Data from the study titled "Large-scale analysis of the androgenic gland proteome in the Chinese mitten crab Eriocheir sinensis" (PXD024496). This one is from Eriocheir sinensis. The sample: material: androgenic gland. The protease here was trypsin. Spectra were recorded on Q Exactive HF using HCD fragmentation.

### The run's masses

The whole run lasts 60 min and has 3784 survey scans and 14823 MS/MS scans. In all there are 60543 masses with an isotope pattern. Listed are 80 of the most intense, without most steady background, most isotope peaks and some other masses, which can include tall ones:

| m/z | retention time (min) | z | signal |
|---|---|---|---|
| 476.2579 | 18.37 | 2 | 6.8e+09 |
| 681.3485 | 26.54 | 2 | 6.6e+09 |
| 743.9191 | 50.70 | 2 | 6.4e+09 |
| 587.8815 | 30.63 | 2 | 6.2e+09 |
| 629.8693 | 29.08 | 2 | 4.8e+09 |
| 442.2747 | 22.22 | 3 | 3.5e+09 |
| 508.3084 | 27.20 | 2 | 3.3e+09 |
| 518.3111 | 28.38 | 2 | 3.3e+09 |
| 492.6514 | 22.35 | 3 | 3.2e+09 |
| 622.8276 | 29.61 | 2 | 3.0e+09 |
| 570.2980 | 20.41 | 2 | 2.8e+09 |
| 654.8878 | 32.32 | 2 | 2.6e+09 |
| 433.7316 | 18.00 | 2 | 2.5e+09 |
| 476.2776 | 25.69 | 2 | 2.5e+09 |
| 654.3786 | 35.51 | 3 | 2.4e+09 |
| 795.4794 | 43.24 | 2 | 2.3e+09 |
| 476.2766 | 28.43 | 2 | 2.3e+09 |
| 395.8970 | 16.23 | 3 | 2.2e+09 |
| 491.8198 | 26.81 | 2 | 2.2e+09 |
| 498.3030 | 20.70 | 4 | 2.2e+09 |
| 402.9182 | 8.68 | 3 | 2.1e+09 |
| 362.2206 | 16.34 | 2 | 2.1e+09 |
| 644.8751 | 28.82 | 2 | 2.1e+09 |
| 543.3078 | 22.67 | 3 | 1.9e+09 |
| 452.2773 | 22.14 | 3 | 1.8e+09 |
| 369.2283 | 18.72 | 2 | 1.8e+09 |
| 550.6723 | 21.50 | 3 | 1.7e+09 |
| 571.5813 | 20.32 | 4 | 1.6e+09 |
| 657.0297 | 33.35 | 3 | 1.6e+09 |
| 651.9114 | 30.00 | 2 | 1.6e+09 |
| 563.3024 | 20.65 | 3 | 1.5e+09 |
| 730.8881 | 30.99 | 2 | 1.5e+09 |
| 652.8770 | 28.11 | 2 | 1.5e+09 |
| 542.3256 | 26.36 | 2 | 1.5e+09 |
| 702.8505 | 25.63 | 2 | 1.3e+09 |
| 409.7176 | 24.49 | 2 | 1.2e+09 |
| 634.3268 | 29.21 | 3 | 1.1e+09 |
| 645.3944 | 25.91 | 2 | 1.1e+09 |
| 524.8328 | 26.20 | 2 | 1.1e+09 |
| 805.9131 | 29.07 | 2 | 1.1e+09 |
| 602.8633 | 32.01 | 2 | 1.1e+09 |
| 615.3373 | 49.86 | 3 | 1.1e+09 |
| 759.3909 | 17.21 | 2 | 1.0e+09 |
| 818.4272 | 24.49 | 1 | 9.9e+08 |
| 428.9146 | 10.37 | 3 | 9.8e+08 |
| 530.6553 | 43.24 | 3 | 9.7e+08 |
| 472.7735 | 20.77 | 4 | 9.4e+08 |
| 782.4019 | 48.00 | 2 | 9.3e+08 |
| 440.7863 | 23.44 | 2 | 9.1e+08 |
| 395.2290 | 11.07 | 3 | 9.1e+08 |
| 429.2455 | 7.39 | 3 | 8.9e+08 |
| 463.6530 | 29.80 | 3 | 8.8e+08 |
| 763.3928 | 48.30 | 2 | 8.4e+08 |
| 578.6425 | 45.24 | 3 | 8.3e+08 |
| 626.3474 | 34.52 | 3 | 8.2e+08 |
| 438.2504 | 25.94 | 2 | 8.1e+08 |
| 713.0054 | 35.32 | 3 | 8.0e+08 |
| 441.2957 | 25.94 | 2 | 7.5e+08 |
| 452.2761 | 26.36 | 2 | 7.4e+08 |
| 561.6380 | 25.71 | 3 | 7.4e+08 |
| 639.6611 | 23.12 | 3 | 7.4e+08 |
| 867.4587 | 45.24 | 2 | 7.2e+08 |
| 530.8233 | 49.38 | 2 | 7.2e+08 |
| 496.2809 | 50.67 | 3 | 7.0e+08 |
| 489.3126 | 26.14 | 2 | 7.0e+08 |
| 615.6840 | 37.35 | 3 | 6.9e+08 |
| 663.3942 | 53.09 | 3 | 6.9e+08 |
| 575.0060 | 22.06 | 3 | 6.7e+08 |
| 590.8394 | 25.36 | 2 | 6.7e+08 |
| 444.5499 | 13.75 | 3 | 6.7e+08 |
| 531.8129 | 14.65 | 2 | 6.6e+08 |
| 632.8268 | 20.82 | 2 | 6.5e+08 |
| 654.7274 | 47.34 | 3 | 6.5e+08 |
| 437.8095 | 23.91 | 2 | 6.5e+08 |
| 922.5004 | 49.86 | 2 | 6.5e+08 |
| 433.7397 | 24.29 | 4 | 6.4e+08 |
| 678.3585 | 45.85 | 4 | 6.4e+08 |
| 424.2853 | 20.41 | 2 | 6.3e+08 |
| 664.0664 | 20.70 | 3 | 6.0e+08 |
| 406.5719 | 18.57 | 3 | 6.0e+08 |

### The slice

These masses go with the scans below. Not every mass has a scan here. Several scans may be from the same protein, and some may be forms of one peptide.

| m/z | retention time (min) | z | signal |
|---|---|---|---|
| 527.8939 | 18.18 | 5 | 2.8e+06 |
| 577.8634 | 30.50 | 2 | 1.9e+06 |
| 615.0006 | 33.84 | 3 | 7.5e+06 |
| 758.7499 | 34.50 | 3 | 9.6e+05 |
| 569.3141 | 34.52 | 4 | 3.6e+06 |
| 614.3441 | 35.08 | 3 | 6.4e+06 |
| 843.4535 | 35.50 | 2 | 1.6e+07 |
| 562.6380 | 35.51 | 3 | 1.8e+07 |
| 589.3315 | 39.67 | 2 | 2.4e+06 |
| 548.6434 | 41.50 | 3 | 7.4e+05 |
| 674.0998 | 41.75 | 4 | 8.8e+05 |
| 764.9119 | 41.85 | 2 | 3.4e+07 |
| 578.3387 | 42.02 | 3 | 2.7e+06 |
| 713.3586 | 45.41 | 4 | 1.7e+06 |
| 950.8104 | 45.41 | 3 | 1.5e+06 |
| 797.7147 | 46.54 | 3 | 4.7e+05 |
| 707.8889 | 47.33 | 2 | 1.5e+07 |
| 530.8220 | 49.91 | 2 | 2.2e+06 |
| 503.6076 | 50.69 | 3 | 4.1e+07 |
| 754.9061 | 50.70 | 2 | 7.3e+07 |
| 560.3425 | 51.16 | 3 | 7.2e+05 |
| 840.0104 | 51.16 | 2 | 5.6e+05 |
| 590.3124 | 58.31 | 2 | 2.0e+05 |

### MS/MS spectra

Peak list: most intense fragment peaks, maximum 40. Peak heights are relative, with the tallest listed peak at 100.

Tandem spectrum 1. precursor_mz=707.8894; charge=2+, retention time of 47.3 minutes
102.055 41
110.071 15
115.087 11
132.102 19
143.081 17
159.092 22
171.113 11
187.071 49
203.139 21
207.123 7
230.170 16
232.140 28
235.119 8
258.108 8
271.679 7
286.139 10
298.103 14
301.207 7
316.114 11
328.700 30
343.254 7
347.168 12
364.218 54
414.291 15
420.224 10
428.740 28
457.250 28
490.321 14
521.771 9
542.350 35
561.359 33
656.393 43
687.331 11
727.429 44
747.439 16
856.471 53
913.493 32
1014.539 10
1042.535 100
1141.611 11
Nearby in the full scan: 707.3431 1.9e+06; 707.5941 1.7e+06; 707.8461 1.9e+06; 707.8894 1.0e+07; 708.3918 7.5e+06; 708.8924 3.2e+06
Proposed peptide: [+229.1629]-ALQNAEGEVAAL
Probability: 0.99
Source protein: Tropomyosin (A4URH3, Eriocheir sinensis)
Ion assignments: 132.102 y1+ +L, 203.139 y2+ +A, 301.207 b1+ +[+229.1629]-A, 414.291 b2+ +L, 542.350 b3+ +Q, 656.393 b4+ +N, 727.429 b5+ +A, 856.471 b6+ +E, 913.493 b7+ +G, 1042.535 b8+ +E, 1141.611 b9+ +V, 1014.539 a8+, 115.087 internal-AA-CO, 143.081 internal-AA, 171.113 internal-VA, 187.071 internal-EG, 258.108 internal-AEG, 286.139 internal-GEV, 298.103 internal-EGE-H2O, 316.114 internal-EGE, 102.055 Imm-E, 230.170 whole tag

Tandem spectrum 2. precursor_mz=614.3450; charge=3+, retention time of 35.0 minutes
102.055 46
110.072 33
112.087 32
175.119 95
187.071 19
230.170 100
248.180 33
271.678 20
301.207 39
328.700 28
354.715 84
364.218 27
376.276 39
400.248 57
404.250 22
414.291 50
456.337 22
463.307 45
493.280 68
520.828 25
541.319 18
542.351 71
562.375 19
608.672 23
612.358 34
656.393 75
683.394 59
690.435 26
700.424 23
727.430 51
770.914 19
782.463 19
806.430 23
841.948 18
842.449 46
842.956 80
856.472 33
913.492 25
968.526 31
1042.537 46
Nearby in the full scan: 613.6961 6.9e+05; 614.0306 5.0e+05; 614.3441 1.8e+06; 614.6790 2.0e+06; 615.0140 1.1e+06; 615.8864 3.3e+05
Compared with scan 1, the neutral mass is about 426.25 Da heavier. Shared peaks include that scan's b1+, b2+, b3+, b4+, b5+, b6+, b7+ and b8+.
Proposed peptide: [+229.1629]-ALQNAEGEVAALNRR
Probability: 0.99
Source protein: Tropomyosin (A4URH3, Eriocheir sinensis)
Ion assignments: 175.119 y1+ +R, 700.424 y6+, 400.248 y7++ +V, 493.280 y9++ +GE, 770.914 y14++, 301.207 b1+ +[+229.1629]-A, 414.291 b2+ +L, 542.351 b3+ +Q, 656.393 b4+ +N, 727.430 b5+ +A, 856.472 b6+ +E, 913.492 b7+ +G, 1042.537 b8+ +E, 541.319 y4-NH3+, 612.358 y5-NH3+, 683.394 y6-NH3+, 782.463 y7-NH3+, 968.526 y9-NH3+, 608.672 prec-NH3+++, 187.071 internal-EG, 102.055 Imm-E, 112.087 Imm-R-NH3, 230.170 whole tag

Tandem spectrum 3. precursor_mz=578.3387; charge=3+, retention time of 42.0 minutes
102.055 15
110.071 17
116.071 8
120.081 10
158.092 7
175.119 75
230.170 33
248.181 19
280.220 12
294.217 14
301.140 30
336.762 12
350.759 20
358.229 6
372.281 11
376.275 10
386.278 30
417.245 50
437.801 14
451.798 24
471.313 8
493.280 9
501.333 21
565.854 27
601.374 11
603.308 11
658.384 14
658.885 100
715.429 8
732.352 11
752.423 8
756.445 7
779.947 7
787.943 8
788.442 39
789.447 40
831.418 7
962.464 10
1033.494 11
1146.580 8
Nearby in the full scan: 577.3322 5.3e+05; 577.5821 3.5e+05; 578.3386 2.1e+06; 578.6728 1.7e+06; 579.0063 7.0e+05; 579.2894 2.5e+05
Proposed peptide: [+229.1629]-K[+229.1629]LAMVEADLER
Probability: 0.99
Source protein: Tropomyosin (A4URH3, Eriocheir sinensis)
Ion assignments: 175.119 y1+ +R, 417.245 y3+ +LE, 603.308 y5+ +AD, 732.352 y6+ +E, 831.418 y7+ +V, 962.464 y8+ +M, 1033.494 y9+ +A, 1146.580 y10+ +L, 294.217 b1++ +[+229.1629]-K[+229.1629], 350.759 b2++ +L, 386.278 b3++ +A, 451.798 b4++ +M, 501.333 b5++ +V, 565.854 b6++ +E, 601.374 b7++ +A, 658.885 b8++ +D, 715.429 b9++ +L, 779.947 b10++ +E, 158.092 y1-NH3+, 102.055 Imm-E, 230.170 whole tag

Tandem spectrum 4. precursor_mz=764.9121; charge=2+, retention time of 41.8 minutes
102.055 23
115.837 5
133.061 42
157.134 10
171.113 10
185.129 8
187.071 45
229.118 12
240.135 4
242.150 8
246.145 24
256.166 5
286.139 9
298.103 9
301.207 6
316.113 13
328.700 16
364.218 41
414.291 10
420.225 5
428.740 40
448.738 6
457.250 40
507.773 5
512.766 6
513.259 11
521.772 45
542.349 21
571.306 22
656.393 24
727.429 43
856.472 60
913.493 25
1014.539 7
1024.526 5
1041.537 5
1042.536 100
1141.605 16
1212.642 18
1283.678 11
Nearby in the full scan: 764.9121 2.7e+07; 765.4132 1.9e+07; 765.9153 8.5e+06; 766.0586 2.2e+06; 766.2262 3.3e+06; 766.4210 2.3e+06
Against scan 1, the neutral mass is about 114.05 Da heavier. Recurring here: scan 1's b2+, b3+, b4+, b5+, b6+, b7+, b8+ and b9+. Moved by the same mass: scan 1's y1+ to 246.145 (y2+ here).
Proposed peptide: [+229.1629]-ALQNAEGEVAALN
Probability: 0.99
Source protein: Tropomyosin (A4URH3, Eriocheir sinensis)
Ion assignments: 133.061 y1+ +N, 246.145 y2+ +L, 301.207 b1+ +[+229.1629]-A, 414.291 b2+ +L, 542.349 b3+ +Q, 656.393 b4+ +N, 727.429 b5+ +A, 856.472 b6+ +E, 913.493 b7+ +G, 1042.536 b8+ +E, 1141.605 b9+ +V, 1212.642 b10+ +A, 1283.678 b11+ +A, 229.118 y2-NH3+, 1024.526 b8-H2O+, 1014.539 a8+, 157.134 internal-AL-CO, 171.113 internal-VA, 185.129 internal-AL, 187.071 internal-EG, 242.150 internal-LQ, 256.166 internal-AAL, 286.139 internal-GEV, 298.103 internal-EGE-H2O, 316.113 internal-EGE, 102.055 Imm-E

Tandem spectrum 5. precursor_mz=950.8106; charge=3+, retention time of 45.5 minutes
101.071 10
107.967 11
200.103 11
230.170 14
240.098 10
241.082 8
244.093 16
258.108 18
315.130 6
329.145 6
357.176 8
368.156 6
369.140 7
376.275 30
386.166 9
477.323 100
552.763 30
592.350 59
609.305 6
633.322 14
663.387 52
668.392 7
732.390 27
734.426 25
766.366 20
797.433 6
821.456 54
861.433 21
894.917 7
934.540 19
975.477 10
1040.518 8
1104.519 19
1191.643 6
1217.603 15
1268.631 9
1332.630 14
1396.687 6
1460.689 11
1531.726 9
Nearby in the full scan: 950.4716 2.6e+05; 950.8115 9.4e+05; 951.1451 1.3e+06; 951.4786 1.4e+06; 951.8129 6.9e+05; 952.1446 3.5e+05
Proposed peptide: [+229.1629]-M[+15.9949]QQVENELDQAQEQLSAAN[+0.9840]TK[+229.1629]
Probability: 0.99
Source protein: Tropomyosin (A4URH3, Eriocheir sinensis)
Ion assignments: 376.275 y1+ +K[+229.1629], 477.323 y2+ +T, 592.350 y3+ +N[+0.9840], 663.387 y4+ +A, 734.426 y5+ +A, 821.456 y6+ +S, 934.540 y7+ +L, 1191.643 y9+ +EQ, 633.322 b3+ +[+229.1629]-M[+15.9949]QQ, 732.390 b4+ +V, 861.433 b5+ +E, 975.477 b6+ +N, 1104.519 b7+ +E, 1217.603 b8+ +L, 1332.630 b9+ +D, 1460.689 b10+ +Q, 1531.726 b11+ +A, 668.392 b4-CH4SO+, 797.433 b5-CH4SO+, 1040.518 b7-CH4SO+, 1268.631 b9-CH4SO+, 1396.687 b10-CH4SO+, 200.103 internal-QA, 240.098 internal-QE-H2O, 244.093 internal-EN, 258.108 internal-QE, 315.130 internal-DQA, 329.145 internal-AQE, 357.176 internal-QVE, 368.156 internal-QEQ-H2O, 386.166 internal-QEQ, 101.071 Imm-Q, 230.170 whole tag

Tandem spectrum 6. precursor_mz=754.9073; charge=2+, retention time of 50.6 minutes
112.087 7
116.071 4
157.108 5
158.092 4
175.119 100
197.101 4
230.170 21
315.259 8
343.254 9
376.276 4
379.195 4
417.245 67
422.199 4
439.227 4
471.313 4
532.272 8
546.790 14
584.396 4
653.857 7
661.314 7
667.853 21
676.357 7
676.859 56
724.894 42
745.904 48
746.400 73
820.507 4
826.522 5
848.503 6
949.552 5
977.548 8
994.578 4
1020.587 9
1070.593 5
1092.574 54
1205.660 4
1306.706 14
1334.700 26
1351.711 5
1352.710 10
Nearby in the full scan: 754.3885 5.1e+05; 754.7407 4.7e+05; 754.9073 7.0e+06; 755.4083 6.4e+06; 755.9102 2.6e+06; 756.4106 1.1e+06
Proposed peptide: [+229.1629]-IQLLEEDLER with a sodium ion in place of a proton (+21.982 Da); the site is not settled
Probability: 0.90
Source protein: Tropomyosin (A4URH3, Eriocheir sinensis)
Ion assignments: 175.119 y1+ +R, 417.245 y3+ +LE, 532.272 y4+ +D, 661.314 y5+ +E, 343.254 b1+ +[+229.1629]-I, 471.313 b2+ +Q, 584.396 b3+ +L, 848.503 b5+ +LE[+21.9819], 977.548 b6+ +E, 1092.574 b7+ +D, 1205.660 b8+ +L, 1334.700 b9+ +E, 157.108 y1-H2O+, 158.092 y1-NH3+, 315.259 a1+, 820.507 a5+, 949.552 a6+, 1306.706 a9+, 745.904 prec-H2O++, 746.400 prec-NH3++, 112.087 Imm-R-NH3, 230.170 whole tag

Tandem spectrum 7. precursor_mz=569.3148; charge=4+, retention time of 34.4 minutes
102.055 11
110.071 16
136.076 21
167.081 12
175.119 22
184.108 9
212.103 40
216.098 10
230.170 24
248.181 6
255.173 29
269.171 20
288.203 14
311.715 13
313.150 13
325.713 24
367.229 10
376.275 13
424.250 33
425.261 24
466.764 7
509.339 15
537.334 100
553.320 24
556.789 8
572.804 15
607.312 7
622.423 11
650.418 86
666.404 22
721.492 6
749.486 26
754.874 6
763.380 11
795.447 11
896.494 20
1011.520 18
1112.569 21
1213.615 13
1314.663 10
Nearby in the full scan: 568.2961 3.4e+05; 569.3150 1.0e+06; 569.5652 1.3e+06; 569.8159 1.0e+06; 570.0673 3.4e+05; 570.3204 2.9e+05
Proposed peptide: [+229.1629]-HGLLVPNTTTDTELQHLR
Probability: 0.99
Source protein: Eukaryotic translation initiation factor 6 (EIF6, A0AAF0Z556, Eriocheir sinensis)
Ion assignments: 175.119 y1+ +R, 288.203 y2+ +L, 425.261 y3+ +H, 553.320 y4+ +Q, 666.404 y5+ +L, 795.447 y6+ +E, 896.494 y7+ +T, 1011.520 y8+ +D, 1112.569 y9+ +T, 556.789 y9++, 1213.615 y10+ +T, 607.312 y10++, 1314.663 y11+ +T, 763.380 y13++ +PN, 367.229 b1+ +[+229.1629]-H, 424.250 b2+ +G, 537.334 b3+ +L, 269.171 b3++, 650.418 b4+ +L, 325.713 b4++, 749.486 b5+ +V, 754.874 y13-NH3++, 509.339 a3+, 622.423 a4+, 721.492 a5+, 184.108 internal-PN-CO, 212.103 internal-PN, 216.098 internal-NT, 313.150 internal-PNT, 102.055 Imm-E, 110.071 Imm-H, 230.170 whole tag

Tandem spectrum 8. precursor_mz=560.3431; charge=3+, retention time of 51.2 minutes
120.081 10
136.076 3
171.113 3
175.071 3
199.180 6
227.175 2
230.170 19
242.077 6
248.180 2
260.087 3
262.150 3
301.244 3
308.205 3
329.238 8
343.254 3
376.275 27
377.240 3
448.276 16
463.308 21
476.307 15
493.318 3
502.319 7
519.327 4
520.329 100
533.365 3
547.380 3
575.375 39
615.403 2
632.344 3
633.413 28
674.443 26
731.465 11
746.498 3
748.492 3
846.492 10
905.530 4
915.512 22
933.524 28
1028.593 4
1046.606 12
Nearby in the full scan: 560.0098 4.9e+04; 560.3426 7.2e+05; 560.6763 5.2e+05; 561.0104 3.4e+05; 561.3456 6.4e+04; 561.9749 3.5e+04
Proposed peptide: [+229.1629]-VFVVGN[+0.9840]SLLGSK[+229.1629]
Probability: 0.99
Source protein: PIgR (pigr, A0A7S8FJZ1, Eriocheir sinensis)
Ion assignments: 376.275 y1+ +K[+229.1629], 463.308 y2+ +S, 520.329 y3+ +G, 633.413 y4+ +L, 746.498 y5+ +L, 329.238 b1+ +[+229.1629]-V, 476.307 b2+ +F, 575.375 b3+ +V, 674.443 b4+ +V, 731.465 b5+ +G, 846.492 b6+ +N[+0.9840], 933.524 b7+ +S, 1046.606 b8+ +L, 502.319 y3-H2O+, 615.403 y4-H2O+, 308.205 y4-H2O++, 915.512 b7-H2O+, 1028.593 b8-H2O+, 301.244 a1+, 547.380 a3+, 905.530 a7+, 171.113 internal-LG, 199.180 internal-LL-CO, 227.175 internal-LL, 242.077 internal-GN[+0.9840]S-H2O, 260.087 internal-GN[+0.9840]S, 120.081 Imm-F, 230.170 whole tag

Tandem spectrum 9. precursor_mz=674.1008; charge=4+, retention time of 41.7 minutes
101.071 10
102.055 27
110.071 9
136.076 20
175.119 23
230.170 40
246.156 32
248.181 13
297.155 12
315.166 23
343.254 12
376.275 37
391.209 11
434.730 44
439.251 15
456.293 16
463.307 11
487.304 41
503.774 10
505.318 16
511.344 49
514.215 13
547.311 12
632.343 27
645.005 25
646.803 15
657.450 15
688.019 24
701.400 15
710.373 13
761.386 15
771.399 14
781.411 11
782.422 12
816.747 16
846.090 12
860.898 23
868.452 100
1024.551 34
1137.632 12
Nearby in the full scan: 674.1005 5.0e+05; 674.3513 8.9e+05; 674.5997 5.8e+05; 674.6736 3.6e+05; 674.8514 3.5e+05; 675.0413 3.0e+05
Proposed peptide: [+229.1629]-SLSDEERMDALEN[+0.9840]QLK[+229.1629]EAR
Probability: 0.65
Source protein: Tropomyosin (A4URH3, Eriocheir sinensis), if the peptide is right
Ion assignments: 175.119 y1+ +R, 246.156 y2+ +A, 487.304 y6++, 701.400 y10++, 645.005 y14+++, 688.019 y15+++ +E, 632.343 b4+, 761.386 b5+ +E, 646.803 b9++, 860.898 b13++, 816.747 b17+++, 101.071 Imm-Q, 102.055 Imm-E, 230.170 whole tag

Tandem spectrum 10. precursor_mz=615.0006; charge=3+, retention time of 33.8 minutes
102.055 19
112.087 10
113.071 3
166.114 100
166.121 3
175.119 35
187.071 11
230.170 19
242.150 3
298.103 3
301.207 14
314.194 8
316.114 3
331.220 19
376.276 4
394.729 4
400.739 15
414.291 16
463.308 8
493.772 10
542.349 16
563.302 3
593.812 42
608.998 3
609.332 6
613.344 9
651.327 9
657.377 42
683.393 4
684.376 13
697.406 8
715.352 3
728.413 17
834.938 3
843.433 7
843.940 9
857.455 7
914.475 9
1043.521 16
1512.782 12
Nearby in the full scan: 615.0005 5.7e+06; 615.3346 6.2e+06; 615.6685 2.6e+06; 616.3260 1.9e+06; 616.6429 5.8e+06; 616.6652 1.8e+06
Relative to scan 2, the neutral mass is about 1.97 Da heavier. The peaks in common include scan 2's b1+, b2+, b3+ and y1+.
Proposed peptide: [+229.1629]-ALQN[+0.9840]AEGEVAALN[+0.9840]RR
Probability: 0.99
Source protein: Tropomyosin (A4URH3, Eriocheir sinensis)
Ion assignments: 175.119 y1+ +R, 331.220 y2+ +R, 166.114 y2++, 400.739 y7++, 493.772 y9++ +GE, 593.812 y11++ +AE, 651.327 y12++ +N[+0.9840], 715.352 y13++ +Q, 301.207 b1+ +[+229.1629]-A, 414.291 b2+ +L, 542.349 b3+ +Q, 657.377 b4+ +N[+0.9840], 728.413 b5+ +A, 857.455 b6+ +E, 914.475 b7+ +G, 1043.521 b8+ +E, 1512.782 b13+, 834.938 b14++ +R, 314.194 y2-NH3+, 613.344 y5-NH3+, 684.376 y6-NH3+, 608.998 prec-H2O+++, 187.071 internal-N[+0.9840]A, 242.150 internal-LQ, 298.103 internal-N[+0.9840]AE-H2O, 316.114 internal-N[+0.9840]AE, 102.055 Imm-E, 112.087 Imm-R-NH3, 230.170 whole tag, 609.332 prec-H2O+++ iso1

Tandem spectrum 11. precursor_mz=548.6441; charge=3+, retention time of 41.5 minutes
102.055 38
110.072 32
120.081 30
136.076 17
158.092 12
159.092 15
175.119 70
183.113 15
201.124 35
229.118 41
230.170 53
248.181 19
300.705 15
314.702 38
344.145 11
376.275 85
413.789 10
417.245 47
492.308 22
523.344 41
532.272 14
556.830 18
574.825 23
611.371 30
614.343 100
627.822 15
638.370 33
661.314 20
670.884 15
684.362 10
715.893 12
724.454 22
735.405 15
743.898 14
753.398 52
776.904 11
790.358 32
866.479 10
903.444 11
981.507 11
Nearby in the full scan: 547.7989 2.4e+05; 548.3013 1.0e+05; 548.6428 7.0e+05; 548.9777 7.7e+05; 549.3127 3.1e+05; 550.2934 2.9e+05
Relative to scan 6, the neutral mass is about 135.11 Da heavier. Shared peaks include scan 6's y1+, y3+, y4+ and y5+.
Proposed peptide: [+229.1629]-RIQ[+0.9840]LLEEDLER
Probability: 0.95
Source protein: Tropomyosin (A4URH3, Eriocheir sinensis)
Ion assignments: 175.119 y1+ +R, 417.245 y3+ +LE, 532.272 y4+ +D, 661.314 y5+ +E, 790.358 y6+ +E, 903.444 y7+ +L, 314.702 b3++ +[+229.1629]-RIQ[+0.9840], 492.308 b6++ +LLE, 556.830 b7++ +E, 614.343 b8++ +D, 670.884 b9++ +L, 735.405 b10++ +E, 158.092 y1-NH3+, 611.371 b3-NH3+, 724.454 b4-NH3+, 201.124 internal-DL-CO, 229.118 internal-DL, 102.055 Imm-E, 230.170 whole tag

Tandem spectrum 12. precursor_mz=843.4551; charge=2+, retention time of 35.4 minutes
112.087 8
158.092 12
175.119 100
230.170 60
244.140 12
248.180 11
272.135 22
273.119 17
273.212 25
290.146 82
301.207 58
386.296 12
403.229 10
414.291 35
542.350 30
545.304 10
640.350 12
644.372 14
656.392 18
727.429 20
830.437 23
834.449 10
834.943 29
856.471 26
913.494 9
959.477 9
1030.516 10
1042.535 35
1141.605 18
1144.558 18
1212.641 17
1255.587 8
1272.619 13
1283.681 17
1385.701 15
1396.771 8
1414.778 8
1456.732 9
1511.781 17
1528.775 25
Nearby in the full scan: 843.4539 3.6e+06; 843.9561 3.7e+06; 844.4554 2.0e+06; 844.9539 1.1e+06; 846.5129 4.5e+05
Relative to scan 10, this peptide measures about 157.08 Da lighter. The peaks in common include scan 10's b1+, b2+, b3+ and y1+.
Proposed peptide: [+229.1629]-ALQNAEGEVAALN[+0.9840]R
Probability: 0.99
Source protein: Tropomyosin (A4URH3, Eriocheir sinensis)
Ion assignments: 175.119 y1+ +R, 290.146 y2+ +N[+0.9840], 403.229 y3+ +L, 545.304 y5+ +AA, 644.372 y6+ +V, 830.437 y8+ +GE, 959.477 y9+ +E, 1030.516 y10+ +A, 1144.558 y11+ +N, 1272.619 y12+ +Q, 1385.701 y13+ +L, 301.207 b1+ +[+229.1629]-A, 414.291 b2+ +L, 542.350 b3+ +Q, 656.392 b4+ +N, 727.429 b5+ +A, 856.471 b6+ +E, 913.494 b7+ +G, 1042.535 b8+ +E, 1141.605 b9+ +V, 1212.641 b10+ +A, 1283.681 b11+ +A, 1396.771 b12+ +L, 1511.781 b13+ +N[+0.9840], 158.092 y1-NH3+, 272.135 y2-H2O+, 273.119 y2-NH3+, 1255.587 y12-NH3+, 273.212 a1+, 386.296 a2+, 834.449 prec-H2O++, 834.943 prec-NH3++, 112.087 Imm-R-NH3, 230.170 whole tag

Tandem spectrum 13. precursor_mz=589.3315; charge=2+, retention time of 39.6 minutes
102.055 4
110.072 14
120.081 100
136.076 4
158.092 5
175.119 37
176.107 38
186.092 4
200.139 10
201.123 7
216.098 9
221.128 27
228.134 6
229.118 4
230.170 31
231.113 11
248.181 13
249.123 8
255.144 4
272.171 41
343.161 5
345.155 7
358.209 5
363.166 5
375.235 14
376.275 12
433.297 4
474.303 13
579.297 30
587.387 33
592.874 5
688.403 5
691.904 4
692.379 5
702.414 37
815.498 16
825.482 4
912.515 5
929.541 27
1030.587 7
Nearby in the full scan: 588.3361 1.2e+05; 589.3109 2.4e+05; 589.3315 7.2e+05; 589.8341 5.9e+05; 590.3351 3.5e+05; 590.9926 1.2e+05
Proposed peptide: FTNLDLVTVR
Probability: 0.99
Source protein: Carboxypeptidase (E3TGS7, Eriocheir sinensis)
Ion assignments: 175.119 y1+ +R, 375.235 y3+ +TV, 474.303 y4+ +V, 587.387 y5+ +L, 702.414 y6+ +D, 815.498 y7+ +L, 929.541 y8+ +N, 1030.587 y9+ +T, 249.123 b2+ +FT, 363.166 b3+ +N, 158.092 y1-NH3+, 358.209 y3-NH3+, 912.515 y8-NH3+, 231.113 b2-H2O+, 345.155 b3-H2O+, 221.128 a2+, 200.139 internal-NL-CO, 201.123 internal-VT, 216.098 internal-TN, 228.134 internal-NL, 229.118 internal-LD, 343.161 internal-NLD, 120.081 Imm-F

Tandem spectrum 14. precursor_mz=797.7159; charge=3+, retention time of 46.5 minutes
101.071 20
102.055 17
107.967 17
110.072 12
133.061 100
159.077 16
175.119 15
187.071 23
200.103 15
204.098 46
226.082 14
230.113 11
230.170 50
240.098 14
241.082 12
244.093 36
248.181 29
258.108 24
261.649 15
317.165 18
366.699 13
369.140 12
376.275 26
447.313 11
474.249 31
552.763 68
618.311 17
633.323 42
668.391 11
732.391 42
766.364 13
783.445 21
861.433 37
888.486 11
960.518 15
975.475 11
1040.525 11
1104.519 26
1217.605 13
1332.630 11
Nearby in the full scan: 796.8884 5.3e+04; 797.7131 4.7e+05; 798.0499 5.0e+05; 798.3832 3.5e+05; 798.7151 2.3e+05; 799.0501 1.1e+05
Compared with scan 5, the neutral mass is about 459.28 Da lighter. Recurring here: that scan's b3+, b4+, b5+, b6+, b7+, b8+ and b9+. Shifted by that mass: that scan's y3+ to 133.061 (y1+ here), y4+ to 204.098 (y2+ here).
Proposed peptide: [+229.1629]-M[+15.9949]QQVENELDQAQEQLSAAN
Probability: 0.99
Source protein: Tropomyosin (A4URH3, Eriocheir sinensis)
Ion assignments: 133.061 y1+ +N, 204.098 y2+ +A, 633.323 b3+ +[+229.1629]-M[+15.9949]QQ, 732.391 b4+ +V, 861.433 b5+ +E, 975.475 b6+ +N, 1104.519 b7+ +E, 1217.605 b8+ +L, 1332.630 b9+ +D, 187.071 y2-NH3+, 258.108 y3-NH3+, 668.391 b4-CH4SO+, 1040.525 b7-CH4SO+, 230.113 internal-SAA, 101.071 Imm-Q, 102.055 Imm-E, 230.170 whole tag

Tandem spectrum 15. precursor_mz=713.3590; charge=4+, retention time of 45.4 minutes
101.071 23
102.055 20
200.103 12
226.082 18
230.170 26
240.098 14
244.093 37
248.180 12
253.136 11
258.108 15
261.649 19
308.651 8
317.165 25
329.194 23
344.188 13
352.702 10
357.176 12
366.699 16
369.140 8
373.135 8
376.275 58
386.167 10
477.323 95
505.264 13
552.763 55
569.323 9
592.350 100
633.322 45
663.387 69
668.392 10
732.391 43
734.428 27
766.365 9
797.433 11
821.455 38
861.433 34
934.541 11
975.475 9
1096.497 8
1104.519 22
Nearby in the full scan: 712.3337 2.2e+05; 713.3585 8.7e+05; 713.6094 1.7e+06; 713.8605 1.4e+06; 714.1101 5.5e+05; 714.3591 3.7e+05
The same neutral mass as scan 5, in a different charge state and at about the same time. Shared peaks include that scan's b7+, y1+, y2+, y3+, y4+, y5+, y6+ and y7+.
Proposed peptide: [+229.1629]-M[+15.9949]QQVENELDQAQEQLSAAN[+0.9840]TK[+229.1629]
Probability: 0.99
Source protein: Tropomyosin (A4URH3, Eriocheir sinensis)
Ion assignments: 376.275 y1+ +K[+229.1629], 477.323 y2+ +T, 592.350 y3+ +N[+0.9840], 663.387 y4+ +A, 734.428 y5+ +A, 821.455 y6+ +S, 934.541 y7+ +L, 505.264 b2+ +[+229.1629]-M[+15.9949]Q, 633.322 b3+ +Q, 732.391 b4+ +V, 861.433 b5+ +E, 975.475 b6+ +N, 1104.519 b7+ +E, 569.323 b3-CH4SO+, 668.392 b4-CH4SO+, 797.433 b5-CH4SO+, 200.103 internal-QA, 226.082 internal-EN-H2O, 240.098 internal-QE-H2O, 244.093 internal-EN, 258.108 internal-QE, 357.176 internal-QVE, 373.135 internal-ENE, 386.167 internal-QEQ, 101.071 Imm-Q, 102.055 Imm-E, 230.170 whole tag

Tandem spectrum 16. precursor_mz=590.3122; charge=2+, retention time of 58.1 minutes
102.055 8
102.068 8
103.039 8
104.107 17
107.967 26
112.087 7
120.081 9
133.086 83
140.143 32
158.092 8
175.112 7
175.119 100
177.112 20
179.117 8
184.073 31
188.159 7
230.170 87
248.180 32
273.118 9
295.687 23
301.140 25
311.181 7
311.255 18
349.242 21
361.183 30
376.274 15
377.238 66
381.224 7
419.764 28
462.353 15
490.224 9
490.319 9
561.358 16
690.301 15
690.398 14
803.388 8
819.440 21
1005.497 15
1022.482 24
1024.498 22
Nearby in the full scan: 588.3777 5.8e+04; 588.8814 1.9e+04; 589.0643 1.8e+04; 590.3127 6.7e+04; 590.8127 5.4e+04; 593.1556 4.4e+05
Proposed peptide: [+229.1629]-FLAEEADR
Probability: 0.99
Source protein: Tropomyosin (A4URH3, Eriocheir sinensis)
Ion assignments: 175.119 y1+ +R, 361.183 y3+ +AD, 490.224 y4+ +E, 690.301 y6+ +AE, 803.388 y7+ +L, 377.238 b1+ +[+229.1629]-F, 490.319 b2+ +L, 561.358 b3+ +A, 690.398 b4+ +E, 819.440 b5+ +E, 1005.497 b7+ +AD, 158.092 y1-NH3+, 273.118 y2-NH3+, 349.242 a1+, 102.055 Imm-E, 112.087 Imm-R-NH3, 120.081 Imm-F, 230.170 whole tag

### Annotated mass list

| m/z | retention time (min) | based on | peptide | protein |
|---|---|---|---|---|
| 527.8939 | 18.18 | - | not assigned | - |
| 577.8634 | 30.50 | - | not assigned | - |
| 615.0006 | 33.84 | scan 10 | [+229.1629]-ALQN[+0.9840]AEGEVAALN[+0.9840]RR | Tropomyosin (A4URH3) |
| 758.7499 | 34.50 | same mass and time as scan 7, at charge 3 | [+229.1629]-HGLLVPNTTTDTELQHLR | EIF6 |
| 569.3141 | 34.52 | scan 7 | [+229.1629]-HGLLVPNTTTDTELQHLR | EIF6 |
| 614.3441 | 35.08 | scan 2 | [+229.1629]-ALQNAEGEVAALNRR | Tropomyosin (A4URH3) |
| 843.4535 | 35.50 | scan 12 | [+229.1629]-ALQNAEGEVAALN[+0.9840]R | Tropomyosin (A4URH3) |
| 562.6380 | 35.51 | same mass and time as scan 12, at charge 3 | [+229.1629]-ALQNAEGEVAALN[+0.9840]R | Tropomyosin (A4URH3) |
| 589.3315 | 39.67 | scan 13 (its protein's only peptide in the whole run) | FTNLDLVTVR | Carboxypeptidase (E3TGS7) (rests on one peptide) |
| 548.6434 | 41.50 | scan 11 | [+229.1629]-RIQ[+0.9840]LLEEDLER | Tropomyosin (A4URH3) |
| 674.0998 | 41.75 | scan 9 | [+229.1629]-SLSDEERMDALEN[+0.9840]QLK[+229.1629]EAR (uncertain) | Tropomyosin (A4URH3), if the peptide is right |
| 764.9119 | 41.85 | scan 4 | [+229.1629]-ALQNAEGEVAALN | Tropomyosin (A4URH3) |
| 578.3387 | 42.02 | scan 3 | [+229.1629]-K[+229.1629]LAMVEADLER | Tropomyosin (A4URH3) |
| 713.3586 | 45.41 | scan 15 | [+229.1629]-M[+15.9949]QQVENELDQAQEQLSAAN[+0.9840]TK[+229.1629] | Tropomyosin (A4URH3) |
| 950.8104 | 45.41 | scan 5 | [+229.1629]-M[+15.9949]QQVENELDQAQEQLSAAN[+0.9840]TK[+229.1629] | Tropomyosin (A4URH3) |
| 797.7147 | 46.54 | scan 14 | [+229.1629]-M[+15.9949]QQVENELDQAQEQLSAAN | Tropomyosin (A4URH3) |
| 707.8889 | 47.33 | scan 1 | [+229.1629]-ALQNAEGEVAAL | Tropomyosin (A4URH3) |
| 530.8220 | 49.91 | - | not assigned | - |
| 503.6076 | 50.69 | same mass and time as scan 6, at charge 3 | [+229.1629]-IQLLEEDLER + a sodium ion in place of a proton (+21.982 Da) (site open) | Tropomyosin (A4URH3) |
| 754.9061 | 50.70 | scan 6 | [+229.1629]-IQLLEEDLER with a sodium ion in place of a proton (+21.982 Da) (unlocalised) | Tropomyosin (A4URH3) |
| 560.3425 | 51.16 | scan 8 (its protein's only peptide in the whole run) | [+229.1629]-VFVVGN[+0.9840]SLLGSK[+229.1629] | pigr (rests on one peptide) |
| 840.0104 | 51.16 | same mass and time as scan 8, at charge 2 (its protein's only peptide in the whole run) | [+229.1629]-VFVVGN[+0.9840]SLLGSK[+229.1629] | pigr (rests on one peptide) |
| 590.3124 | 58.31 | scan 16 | [+229.1629]-FLAEEADR | Tropomyosin (A4URH3) |

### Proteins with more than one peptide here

- Scans 1, 2, 3, 4, 5, 6, 10, 11, 12, 14, 15 and 16: 10 peptides of Tropomyosin (A4URH3, Eriocheir sinensis). These scans cover residues 50-70, 77-101, 153-160 and 168-178 of its 284 residues. Scan 9 may belong here too.